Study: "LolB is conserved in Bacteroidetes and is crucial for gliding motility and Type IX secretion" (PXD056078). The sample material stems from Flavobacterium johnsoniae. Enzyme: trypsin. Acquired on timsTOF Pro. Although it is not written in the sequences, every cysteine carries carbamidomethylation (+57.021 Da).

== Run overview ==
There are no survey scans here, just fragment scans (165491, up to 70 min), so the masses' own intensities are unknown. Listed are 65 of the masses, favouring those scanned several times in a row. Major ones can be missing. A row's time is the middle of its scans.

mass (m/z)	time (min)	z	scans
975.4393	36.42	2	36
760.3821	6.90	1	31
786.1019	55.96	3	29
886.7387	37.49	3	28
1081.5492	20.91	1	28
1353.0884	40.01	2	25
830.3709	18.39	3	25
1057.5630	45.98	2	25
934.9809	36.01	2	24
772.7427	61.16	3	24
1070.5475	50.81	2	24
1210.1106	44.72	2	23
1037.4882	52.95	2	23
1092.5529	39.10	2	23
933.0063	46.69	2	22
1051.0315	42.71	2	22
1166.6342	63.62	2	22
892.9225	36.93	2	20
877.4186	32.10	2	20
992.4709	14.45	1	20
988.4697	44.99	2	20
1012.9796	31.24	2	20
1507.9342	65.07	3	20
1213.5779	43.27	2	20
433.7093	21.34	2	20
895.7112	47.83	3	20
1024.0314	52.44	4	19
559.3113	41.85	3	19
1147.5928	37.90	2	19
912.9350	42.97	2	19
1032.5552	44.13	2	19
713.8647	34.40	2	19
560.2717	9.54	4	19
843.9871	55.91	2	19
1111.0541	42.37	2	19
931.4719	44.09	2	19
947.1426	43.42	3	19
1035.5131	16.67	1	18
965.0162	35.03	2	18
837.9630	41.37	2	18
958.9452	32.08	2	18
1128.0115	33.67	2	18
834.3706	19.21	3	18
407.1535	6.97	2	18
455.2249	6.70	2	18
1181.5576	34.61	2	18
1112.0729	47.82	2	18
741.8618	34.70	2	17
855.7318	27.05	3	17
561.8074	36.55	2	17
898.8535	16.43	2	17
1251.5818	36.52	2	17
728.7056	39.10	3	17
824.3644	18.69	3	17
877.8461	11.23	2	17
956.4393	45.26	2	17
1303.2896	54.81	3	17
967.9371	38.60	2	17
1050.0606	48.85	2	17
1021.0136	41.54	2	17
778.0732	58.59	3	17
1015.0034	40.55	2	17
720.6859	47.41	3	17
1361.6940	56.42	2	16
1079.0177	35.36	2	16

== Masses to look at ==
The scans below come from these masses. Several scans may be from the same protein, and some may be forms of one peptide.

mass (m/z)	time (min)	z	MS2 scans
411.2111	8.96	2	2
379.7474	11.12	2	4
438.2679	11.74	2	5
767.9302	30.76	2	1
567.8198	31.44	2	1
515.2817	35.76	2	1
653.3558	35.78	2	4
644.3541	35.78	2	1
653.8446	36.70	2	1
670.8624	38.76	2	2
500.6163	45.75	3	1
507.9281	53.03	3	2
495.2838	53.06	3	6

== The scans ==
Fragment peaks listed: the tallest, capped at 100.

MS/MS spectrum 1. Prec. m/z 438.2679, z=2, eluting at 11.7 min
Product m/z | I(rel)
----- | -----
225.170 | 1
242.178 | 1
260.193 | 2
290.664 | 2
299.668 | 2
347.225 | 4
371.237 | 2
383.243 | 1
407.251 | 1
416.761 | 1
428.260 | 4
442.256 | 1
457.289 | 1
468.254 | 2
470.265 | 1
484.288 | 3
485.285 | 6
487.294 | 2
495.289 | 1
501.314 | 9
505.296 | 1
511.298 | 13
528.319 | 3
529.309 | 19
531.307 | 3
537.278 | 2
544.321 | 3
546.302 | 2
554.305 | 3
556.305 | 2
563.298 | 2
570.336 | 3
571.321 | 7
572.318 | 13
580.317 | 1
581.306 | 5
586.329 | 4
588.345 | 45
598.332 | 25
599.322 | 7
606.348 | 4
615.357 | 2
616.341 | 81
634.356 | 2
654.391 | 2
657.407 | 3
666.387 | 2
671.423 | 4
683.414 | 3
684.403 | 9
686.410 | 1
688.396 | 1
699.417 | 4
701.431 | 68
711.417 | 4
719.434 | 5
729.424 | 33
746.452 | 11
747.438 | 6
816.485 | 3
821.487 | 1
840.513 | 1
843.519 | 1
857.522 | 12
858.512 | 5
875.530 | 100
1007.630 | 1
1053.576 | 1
Candidates, best first: {"RLTGTSLK": "99%"}
From: Small ribosomal subunit protein bS18 (rpsR, A5FE76)
Fragment annotation: y2 (260.193) | b6-H2O++ (299.668) | y3 (347.225) | b3 (371.237) | b4 (428.260) | y5-H2O (487.294) | a5 (501.314) | y5 (505.296) | b5-H2O (511.298) | b5 (529.309) | y6-H2O (588.345) | b6-H2O (598.332) | b6-NH3 (599.322) | y6 (606.348) | b6 (616.341) | y7-H2O (701.431) | b7-H2O (711.417) | y7 (719.434) | b7 (729.424) | parent (875.530)

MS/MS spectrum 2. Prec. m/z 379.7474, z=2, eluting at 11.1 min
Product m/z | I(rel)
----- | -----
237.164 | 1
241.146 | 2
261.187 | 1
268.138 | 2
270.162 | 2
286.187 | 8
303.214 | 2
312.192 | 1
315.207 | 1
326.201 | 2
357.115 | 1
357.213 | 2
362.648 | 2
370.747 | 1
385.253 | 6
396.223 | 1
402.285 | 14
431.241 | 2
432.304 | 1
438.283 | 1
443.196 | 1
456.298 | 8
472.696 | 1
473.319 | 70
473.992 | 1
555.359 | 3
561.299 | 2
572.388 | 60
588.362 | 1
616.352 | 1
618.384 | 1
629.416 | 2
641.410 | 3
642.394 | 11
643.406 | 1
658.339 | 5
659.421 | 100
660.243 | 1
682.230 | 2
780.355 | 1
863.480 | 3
Candidates, best first: {"VSVAVKR": "99%"}
From: Small ribosomal subunit protein bS18 (rpsR, A5FE76)
Fragment annotation: y4++ (237.164) | y2-NH3 (286.187) | y2 (303.214) | b4 (357.213) | parent-H2O++ (370.747) | y3-NH3 (385.253) | y3 (402.285) | y4-NH3 (456.298) | y4 (473.319) | y5-NH3 (555.359) | y5 (572.388) | y6-H2O (641.410) | y6-NH3 (642.394) | y6 (659.421)

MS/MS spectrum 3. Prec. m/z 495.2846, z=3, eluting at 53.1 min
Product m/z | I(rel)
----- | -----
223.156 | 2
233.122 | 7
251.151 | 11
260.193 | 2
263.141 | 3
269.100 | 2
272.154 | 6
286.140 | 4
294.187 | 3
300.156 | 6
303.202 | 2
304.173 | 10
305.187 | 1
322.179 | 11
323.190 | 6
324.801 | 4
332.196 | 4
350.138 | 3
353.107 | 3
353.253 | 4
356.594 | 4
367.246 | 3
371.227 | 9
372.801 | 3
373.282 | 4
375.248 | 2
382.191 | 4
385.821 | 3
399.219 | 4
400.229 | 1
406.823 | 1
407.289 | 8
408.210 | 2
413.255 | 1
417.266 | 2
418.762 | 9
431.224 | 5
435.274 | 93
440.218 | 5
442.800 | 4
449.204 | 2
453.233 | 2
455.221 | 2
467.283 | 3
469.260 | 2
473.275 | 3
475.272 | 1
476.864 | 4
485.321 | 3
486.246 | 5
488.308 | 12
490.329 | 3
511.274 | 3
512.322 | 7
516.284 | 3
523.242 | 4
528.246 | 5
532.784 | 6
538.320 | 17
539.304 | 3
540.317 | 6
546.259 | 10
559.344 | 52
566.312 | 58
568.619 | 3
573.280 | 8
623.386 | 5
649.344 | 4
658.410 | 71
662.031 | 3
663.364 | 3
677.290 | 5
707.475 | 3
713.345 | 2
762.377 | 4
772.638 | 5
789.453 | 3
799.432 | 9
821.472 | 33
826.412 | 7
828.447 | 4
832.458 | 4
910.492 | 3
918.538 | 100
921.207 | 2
Candidates, best first: {"HLALMPYVADLLK": "99%"}
From: Small ribosomal subunit protein bS18 (rpsR, A5FE76)
Fragment annotation: a2 (223.156) | b2 (251.151) | y2 (260.193) | internal YV (263.141) | internal VAD (286.140) | a3 (294.187) | internal ADL (300.156) | b3-H2O (304.173) | y3 (373.282) | b4-H2O (417.266) | b4 (435.274) | internal YVAD (449.204) | y4 (488.308) | y9-H2O++ (516.284) | a5 (538.320) | internal PYVAD (546.259) | y5 (559.344) | b5 (566.312) | y6 (658.410) | b6 (663.364) | y7 (821.472) | b7 (826.412) | y8 (918.538)

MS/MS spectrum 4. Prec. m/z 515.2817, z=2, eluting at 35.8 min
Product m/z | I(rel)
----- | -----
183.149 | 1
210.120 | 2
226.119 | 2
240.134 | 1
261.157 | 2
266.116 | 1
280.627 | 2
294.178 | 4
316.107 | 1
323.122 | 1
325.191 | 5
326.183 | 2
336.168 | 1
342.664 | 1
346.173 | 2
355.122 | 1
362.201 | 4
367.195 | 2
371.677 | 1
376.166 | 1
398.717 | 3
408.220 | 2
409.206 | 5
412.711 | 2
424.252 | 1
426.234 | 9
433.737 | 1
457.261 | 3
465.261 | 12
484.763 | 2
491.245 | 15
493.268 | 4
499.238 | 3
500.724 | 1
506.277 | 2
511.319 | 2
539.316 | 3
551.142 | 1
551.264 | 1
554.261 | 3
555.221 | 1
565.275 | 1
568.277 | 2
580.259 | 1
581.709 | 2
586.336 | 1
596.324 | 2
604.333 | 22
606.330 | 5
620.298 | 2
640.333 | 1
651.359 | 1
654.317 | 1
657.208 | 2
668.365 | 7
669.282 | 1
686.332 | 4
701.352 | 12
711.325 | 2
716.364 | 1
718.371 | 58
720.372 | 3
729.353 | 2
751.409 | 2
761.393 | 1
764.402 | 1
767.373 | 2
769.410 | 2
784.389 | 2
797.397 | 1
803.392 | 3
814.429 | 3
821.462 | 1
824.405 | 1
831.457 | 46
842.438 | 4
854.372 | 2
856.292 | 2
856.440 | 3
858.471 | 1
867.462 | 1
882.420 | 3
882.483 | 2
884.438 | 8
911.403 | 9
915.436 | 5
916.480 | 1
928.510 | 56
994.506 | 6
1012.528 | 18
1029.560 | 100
Candidates, best first: {"TPLNIETNK": "99%"}
From: Small ribosomal subunit protein bS18 (rpsR, A5FE76)
Fragment annotation: y2 (261.157) | b3-H2O (294.178) | y3 (362.201) | b4-H2O (408.220) | b4-NH3 (409.206) | b4 (426.234) | y4 (491.245) | parent-H2O++ (506.277) | b5 (539.316) | y5 (604.333) | b6 (668.365) | y6-NH3 (701.352) | y6 (718.371) | b7-H2O (751.409) | b7 (769.410) | y7-NH3 (814.429) | y7 (831.457) | y8 (928.510) | parent (1029.560)

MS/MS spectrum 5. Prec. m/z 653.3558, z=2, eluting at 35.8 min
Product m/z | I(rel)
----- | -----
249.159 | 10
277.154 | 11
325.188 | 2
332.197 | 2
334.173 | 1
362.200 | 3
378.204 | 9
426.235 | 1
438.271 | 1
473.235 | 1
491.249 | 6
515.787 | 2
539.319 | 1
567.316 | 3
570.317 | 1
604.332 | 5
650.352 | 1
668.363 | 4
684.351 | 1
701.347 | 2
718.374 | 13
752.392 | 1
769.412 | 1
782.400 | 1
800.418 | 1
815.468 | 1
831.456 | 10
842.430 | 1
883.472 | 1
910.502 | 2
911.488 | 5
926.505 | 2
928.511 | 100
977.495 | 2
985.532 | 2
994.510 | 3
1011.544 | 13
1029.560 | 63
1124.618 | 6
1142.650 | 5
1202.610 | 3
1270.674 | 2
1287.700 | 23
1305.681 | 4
Relative to scan 4, the neutral mass is about 276.15 Da heavier. Shared peaks include that scan's y3, y4, y5, y6, y7 and y8. Moved by the same mass: scan 4's b5 to 815.468 (b7 here).
Candidates, best first: {"YLTPLNIETNK": "99%"}
From: Small ribosomal subunit protein bS18 (rpsR, A5FE76)
Fragment annotation: a2 (249.159) | b2 (277.154) | internal PLN (325.188) | y3 (362.200) | b3 (378.204) | internal TPLN (426.235) | internal PLNI (438.271) | y4-H2O (473.235) | y4 (491.249) | internal PLNIE (567.316) | y5 (604.332) | internal PLNIET (668.363) | y6-NH3 (701.347) | y6 (718.374) | b7 (815.468) | y7 (831.456) | y8-H2O (910.502) | y8-NH3 (911.488) | b8-H2O (926.505) | y8 (928.511) | y9-H2O (1011.544) | y9 (1029.560) | y10-H2O (1124.618) | y10 (1142.650)

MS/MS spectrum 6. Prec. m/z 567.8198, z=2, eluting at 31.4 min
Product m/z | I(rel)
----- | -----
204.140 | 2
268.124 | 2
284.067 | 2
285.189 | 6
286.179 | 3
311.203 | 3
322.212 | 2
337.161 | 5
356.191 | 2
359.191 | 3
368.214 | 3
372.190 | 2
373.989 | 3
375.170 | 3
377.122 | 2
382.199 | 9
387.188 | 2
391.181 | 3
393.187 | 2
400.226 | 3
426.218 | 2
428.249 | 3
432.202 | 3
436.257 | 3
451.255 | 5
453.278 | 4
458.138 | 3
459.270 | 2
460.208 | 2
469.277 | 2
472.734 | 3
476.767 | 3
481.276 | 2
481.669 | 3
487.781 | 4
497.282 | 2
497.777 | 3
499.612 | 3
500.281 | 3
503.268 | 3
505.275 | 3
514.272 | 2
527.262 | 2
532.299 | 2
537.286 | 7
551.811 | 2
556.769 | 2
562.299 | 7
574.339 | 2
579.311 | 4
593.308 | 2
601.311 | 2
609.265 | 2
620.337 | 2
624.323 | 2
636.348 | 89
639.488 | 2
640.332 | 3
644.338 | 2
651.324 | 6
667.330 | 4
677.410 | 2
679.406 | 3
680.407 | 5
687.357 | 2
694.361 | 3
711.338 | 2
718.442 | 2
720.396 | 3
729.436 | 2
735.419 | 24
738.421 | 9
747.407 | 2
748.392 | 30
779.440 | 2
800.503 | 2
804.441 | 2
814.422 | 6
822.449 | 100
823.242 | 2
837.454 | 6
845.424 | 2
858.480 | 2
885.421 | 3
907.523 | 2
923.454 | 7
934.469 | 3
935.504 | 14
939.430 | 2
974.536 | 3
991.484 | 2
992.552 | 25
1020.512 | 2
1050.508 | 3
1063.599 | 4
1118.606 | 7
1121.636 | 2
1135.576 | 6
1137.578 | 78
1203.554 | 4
Candidates, best first: none found

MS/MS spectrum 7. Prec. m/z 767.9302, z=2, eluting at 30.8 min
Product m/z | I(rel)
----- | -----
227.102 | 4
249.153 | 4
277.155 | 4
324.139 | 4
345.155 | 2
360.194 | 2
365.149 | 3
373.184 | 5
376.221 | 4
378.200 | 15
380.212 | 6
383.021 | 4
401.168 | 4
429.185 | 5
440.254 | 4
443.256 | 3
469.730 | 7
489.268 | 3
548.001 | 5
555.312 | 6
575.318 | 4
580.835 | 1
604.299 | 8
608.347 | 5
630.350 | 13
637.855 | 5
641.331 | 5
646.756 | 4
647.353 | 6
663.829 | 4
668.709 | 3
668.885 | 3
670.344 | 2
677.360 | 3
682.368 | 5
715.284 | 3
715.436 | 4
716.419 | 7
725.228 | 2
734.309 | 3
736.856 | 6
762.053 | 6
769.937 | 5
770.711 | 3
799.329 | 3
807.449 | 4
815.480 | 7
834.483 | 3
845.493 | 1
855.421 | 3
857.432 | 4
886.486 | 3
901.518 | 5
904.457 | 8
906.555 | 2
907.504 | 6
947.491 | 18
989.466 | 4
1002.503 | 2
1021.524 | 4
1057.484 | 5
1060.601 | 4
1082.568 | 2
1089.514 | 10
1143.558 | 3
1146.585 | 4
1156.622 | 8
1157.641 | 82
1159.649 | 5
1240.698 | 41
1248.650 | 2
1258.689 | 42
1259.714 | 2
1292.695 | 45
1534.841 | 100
Relative to scan 5, this peptide measures about 229.15 Da heavier. Recurring here: scan 5's b2, b3 and b7. Moved by the same mass: that scan's y7 to 1060.601 (y9 here), y8 to 1157.641 (y10 here), y9 to 1258.689 (y11 here).
Candidates, best first: {"YLTPLNIETNKTK": "90%"}
From: Small ribosomal subunit protein bS18 (rpsR, A5FE76)
Fragment annotation: b2 (277.155) | b3-H2O (360.194) | b3 (378.200) | b7 (815.480) | y9 (1060.601) | y10 (1157.641) | y11-H2O (1240.698) | y11 (1258.689) | parent (1534.841)

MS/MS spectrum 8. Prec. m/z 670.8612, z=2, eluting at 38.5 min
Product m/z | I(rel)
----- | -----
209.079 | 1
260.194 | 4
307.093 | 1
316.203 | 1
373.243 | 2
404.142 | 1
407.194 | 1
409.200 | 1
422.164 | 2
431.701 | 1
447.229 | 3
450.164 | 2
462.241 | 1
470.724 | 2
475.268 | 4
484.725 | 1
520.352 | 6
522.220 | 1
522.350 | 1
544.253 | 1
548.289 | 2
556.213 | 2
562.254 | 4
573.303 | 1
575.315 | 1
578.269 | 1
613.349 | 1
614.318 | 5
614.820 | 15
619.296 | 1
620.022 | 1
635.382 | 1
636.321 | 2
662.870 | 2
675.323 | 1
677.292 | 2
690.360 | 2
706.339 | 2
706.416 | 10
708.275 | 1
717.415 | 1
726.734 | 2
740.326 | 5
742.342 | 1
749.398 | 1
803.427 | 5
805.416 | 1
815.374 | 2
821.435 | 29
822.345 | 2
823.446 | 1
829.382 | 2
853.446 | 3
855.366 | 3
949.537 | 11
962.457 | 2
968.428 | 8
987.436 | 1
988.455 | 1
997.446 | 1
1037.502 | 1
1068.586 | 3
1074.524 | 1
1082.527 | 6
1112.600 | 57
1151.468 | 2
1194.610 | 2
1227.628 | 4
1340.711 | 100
Candidates, best first: {"IDYKDADFLLK": "99%"}
From: Small ribosomal subunit protein bS18 (rpsR, A5FE76)
Fragment annotation: y2 (260.194) | internal DYK (407.194) | y8++ (475.268) | b8++ (484.725) | y4 (520.352) | internal DYKD (522.220) | y9-NH3++ (548.289) | y10++ (614.318) | y5 (635.382) | b6 (706.339) | y6 (706.416) | y7-H2O (803.427) | y7 (821.435) | y8 (949.537) | b8 (968.428) | y9 (1112.600) | b10 (1194.610) | y10 (1227.628) | parent (1340.711)

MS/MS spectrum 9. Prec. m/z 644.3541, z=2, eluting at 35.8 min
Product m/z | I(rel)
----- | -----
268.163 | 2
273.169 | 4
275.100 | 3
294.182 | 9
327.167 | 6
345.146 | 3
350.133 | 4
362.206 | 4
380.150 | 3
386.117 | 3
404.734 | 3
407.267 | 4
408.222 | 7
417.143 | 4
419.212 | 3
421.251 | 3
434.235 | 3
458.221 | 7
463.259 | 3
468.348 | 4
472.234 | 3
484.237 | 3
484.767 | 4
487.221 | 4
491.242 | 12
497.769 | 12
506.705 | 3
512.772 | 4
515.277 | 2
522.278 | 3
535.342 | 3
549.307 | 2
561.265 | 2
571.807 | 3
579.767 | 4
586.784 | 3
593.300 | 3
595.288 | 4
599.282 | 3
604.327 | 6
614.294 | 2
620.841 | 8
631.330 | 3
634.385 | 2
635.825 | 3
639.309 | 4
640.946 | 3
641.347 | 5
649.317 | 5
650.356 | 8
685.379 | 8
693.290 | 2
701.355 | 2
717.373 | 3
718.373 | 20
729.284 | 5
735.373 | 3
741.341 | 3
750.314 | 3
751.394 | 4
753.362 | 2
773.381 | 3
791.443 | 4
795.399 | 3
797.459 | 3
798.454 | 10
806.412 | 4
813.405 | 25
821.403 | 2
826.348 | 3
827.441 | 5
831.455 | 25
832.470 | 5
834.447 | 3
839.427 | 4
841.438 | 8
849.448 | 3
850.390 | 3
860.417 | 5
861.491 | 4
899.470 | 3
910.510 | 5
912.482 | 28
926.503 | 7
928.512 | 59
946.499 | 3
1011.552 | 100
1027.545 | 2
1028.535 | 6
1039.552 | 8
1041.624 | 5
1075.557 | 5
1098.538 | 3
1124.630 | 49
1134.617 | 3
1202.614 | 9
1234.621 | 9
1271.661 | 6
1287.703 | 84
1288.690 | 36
Relative to scan 5, the neutral mass is about 18.00 Da lighter. Shared peaks include scan 5's y3, y4, y5, y6, y7 and y8. Moved by the same mass: scan 5's b7 to 797.459, y9 to 1011.552, y10 to 1124.630.
Candidates, best first: {"YLT[Dehydrated]PLNIETNK": "90%"}
From: Small ribosomal subunit protein bS18 (rpsR, A5FE76)
Fragment annotation: internal LT[Dehydrated]P (294.182) | y3 (362.206) | internal LT[Dehydrated]PL (407.267) | internal T[Dehydrated]PLN (408.222) | internal NIET (458.221) | y4 (491.242) | y9-NH3++ (497.769) | y5 (604.327) | parent-NH3++ (635.825) | y6-NH3 (701.355) | y6 (718.373) | b7 (797.459) | y7 (831.455) | y8-H2O (910.510) | b8 (926.503) | y8 (928.512) | y9 (1011.552) | b9 (1027.545) | y10 (1124.630) | parent (1287.703)

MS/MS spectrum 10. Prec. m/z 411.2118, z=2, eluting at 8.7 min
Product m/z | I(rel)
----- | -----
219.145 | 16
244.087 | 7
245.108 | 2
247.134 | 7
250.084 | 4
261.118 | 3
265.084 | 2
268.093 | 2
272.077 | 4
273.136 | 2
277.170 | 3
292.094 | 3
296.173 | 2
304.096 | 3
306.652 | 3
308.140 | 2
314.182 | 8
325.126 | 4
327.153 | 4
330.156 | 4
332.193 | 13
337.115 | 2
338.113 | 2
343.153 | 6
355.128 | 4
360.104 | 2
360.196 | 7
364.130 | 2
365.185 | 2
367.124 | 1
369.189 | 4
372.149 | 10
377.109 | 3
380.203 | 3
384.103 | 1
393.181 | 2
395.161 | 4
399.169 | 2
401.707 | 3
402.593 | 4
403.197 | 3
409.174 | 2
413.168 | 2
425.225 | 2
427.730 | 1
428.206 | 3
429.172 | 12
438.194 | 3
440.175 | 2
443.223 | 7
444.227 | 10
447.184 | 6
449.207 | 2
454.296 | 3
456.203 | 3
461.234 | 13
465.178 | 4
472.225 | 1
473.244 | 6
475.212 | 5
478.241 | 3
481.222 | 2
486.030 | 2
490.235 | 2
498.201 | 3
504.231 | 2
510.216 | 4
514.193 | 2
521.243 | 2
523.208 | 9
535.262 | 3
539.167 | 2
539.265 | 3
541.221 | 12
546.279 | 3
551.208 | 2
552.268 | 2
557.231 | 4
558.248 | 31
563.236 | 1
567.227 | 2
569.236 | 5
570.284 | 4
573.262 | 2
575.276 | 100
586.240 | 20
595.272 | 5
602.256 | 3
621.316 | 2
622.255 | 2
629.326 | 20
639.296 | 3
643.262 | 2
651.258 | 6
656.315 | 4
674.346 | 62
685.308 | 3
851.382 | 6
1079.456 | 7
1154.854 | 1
Candidates, best first: {"FVNEQGK": "95%"}
From: Small ribosomal subunit protein bS18 (rpsR, A5FE76)
Fragment annotation: a2 (219.145) | y3-H2O (314.182) | y3 (332.193) | internal NEQ (372.149) | internal NEQG (429.172) | y4-H2O (443.223) | y4 (461.234) | b4-H2O (472.225) | b4 (490.235) | y5-NH3 (558.248) | y5 (575.276) | y6 (674.346)

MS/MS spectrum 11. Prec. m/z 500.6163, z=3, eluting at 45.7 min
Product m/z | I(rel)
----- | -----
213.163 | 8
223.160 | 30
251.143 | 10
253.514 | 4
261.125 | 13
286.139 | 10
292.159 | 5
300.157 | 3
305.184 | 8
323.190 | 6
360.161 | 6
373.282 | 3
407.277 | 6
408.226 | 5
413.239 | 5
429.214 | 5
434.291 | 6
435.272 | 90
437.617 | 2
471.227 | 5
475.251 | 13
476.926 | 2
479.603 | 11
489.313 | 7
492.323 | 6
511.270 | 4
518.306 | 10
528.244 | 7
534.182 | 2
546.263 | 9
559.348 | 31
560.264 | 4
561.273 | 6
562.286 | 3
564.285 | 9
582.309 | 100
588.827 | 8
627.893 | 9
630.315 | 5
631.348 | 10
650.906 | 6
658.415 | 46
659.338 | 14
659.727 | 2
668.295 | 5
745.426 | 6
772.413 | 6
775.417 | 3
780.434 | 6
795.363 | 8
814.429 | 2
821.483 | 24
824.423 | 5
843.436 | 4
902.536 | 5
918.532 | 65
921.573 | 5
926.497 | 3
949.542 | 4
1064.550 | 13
Against scan 3, the neutral mass is about 16.00 Da heavier. Shared peaks include scan 3's b4, y3, y5, y6, y7 and y8. Shifted by that mass: that scan's b5 to 582.309.
Candidates, best first: {"HLALM[Oxidation]PYVADLLK": "99%"}
From: Small ribosomal subunit protein bS18 (rpsR, A5FE76)
Fragment annotation: internal PY (261.125) | internal VAD (286.139) | internal ADL (300.157) | y3 (373.282) | a4 (407.277) | internal ADLL (413.239) | b4 (435.272) | y5 (559.348) | b10++ (564.285) | b5 (582.309) | y6 (658.415) | internal PYVADL (659.338) | y7 (821.483) | b7-H2O (824.423) | y8 (918.532)

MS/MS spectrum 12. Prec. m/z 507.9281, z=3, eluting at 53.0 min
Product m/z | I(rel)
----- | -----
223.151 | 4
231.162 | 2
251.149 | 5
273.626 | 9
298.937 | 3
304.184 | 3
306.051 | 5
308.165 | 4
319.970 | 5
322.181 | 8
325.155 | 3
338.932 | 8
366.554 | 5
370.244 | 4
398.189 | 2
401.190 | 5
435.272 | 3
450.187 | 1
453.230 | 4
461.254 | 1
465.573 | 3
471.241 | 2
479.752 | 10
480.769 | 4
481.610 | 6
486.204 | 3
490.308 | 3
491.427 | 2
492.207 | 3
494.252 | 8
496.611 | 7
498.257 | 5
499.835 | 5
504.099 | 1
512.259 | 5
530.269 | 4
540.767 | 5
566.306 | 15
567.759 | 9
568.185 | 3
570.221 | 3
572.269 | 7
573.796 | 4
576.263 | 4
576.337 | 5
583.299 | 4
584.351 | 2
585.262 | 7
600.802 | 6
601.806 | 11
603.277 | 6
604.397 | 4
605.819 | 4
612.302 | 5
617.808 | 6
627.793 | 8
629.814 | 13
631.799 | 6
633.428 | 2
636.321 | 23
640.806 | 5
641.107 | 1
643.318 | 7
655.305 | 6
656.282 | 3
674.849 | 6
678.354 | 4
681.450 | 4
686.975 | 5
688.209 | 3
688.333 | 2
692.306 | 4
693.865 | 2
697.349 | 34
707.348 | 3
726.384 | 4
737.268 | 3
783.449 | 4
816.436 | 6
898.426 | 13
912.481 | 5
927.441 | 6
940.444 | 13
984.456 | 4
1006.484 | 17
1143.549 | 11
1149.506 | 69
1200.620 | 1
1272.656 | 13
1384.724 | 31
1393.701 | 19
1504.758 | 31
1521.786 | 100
Against scan 3, the neutral mass is about 37.93 Da heavier. Recurring here: that scan's b2, b4 and b5.
Candidates, best first: {"HLALMPYVADLLK, carrying a calcium ion in place of two protons (+37.947 Da) at an undetermined site": "85%"}
From: Small ribosomal subunit protein bS18 (rpsR, A5FE76)
Fragment annotation: a2 (223.151) | b2 (251.149) | b3 (322.181) | b4 (435.272) | b5 (566.306) | y10++ (600.802) | b11++ (631.799) | y11++ (636.321) | y6-H2O (678.354) | b12++ (688.333) | b10 (1149.506) | y10 (1200.620) | y12 (1384.724) | parent (1521.786)

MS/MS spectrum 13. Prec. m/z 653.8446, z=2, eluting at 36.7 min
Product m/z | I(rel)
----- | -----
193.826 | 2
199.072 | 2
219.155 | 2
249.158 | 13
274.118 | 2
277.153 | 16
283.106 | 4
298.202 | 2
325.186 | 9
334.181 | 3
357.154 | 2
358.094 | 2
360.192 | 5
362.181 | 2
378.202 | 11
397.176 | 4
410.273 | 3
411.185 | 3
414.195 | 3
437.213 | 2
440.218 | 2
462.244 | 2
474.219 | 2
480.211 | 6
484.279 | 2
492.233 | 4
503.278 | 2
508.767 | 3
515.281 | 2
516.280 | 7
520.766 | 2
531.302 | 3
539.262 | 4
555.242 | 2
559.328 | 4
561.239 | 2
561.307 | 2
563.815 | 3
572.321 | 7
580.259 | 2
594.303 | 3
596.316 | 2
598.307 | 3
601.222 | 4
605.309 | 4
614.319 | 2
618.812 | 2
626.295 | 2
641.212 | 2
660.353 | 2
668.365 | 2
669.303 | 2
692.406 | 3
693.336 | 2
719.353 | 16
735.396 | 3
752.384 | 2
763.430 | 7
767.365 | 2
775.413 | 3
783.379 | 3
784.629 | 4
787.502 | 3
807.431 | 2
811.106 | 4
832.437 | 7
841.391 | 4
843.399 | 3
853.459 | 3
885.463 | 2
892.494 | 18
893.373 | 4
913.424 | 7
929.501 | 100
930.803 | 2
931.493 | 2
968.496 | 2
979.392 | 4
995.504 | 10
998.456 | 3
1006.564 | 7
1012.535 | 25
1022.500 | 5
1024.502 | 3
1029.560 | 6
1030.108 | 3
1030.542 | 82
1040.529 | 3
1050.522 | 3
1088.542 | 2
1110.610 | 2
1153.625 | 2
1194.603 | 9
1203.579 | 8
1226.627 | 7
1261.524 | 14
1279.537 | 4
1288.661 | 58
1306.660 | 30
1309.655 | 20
Compared with scan 5, the neutral mass is about 0.98 Da heavier. Shared peaks include that scan's b2 and b3. Moved by the same mass: that scan's y4 to 492.233, y5 to 605.309, y6 to 719.353, y7 to 832.437, y8 to 929.501.
Candidates, best first: {"YLTPLNIETN[Deamidated]K": "95%"}
From: Small ribosomal subunit protein bS18 (rpsR, A5FE76)
Fragment annotation: a2 (249.158) | b2 (277.153) | internal PLN (325.186) | b3-H2O (360.192) | b3 (378.202) | y4-H2O (474.219) | y4 (492.233) | y10++ (572.321) | y5 (605.309) | internal PLNIET (668.365) | y6 (719.353) | y7 (832.437) | y8 (929.501) | y9-H2O (1012.535) | y9 (1030.542)

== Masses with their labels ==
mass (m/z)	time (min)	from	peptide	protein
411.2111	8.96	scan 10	FVNEQGK	rpsR
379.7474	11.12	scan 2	VSVAVKR	rpsR
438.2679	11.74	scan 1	RLTGTSLK	rpsR
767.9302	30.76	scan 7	YLTPLNIETNKTK	rpsR
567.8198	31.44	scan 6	unknown	-
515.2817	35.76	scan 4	TPLNIETNK	rpsR
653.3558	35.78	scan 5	YLTPLNIETNK	rpsR
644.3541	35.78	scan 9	YLT[Dehydrated]PLNIETNK	rpsR
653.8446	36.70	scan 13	YLTPLNIETN[Deamidated]K	rpsR
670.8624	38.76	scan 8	IDYKDADFLLK	rpsR
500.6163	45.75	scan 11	HLALM[Oxidation]PYVADLLK	rpsR
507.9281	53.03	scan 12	HLALMPYVADLLK and a calcium ion in place of two protons (+37.947 Da), position not fixed by the fragments	rpsR
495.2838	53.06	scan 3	HLALMPYVADLLK	rpsR

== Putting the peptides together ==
- Scans 1, 2, 3, 4, 5, 7, 8, 9, 10, 11, 12 and 13: 8 peptides of Small ribosomal subunit protein bS18 (rpsR, A5FE76). These scans cover residues 18-30, 43-60, 65-72, 77-83 and 86-98 of its 98 residues.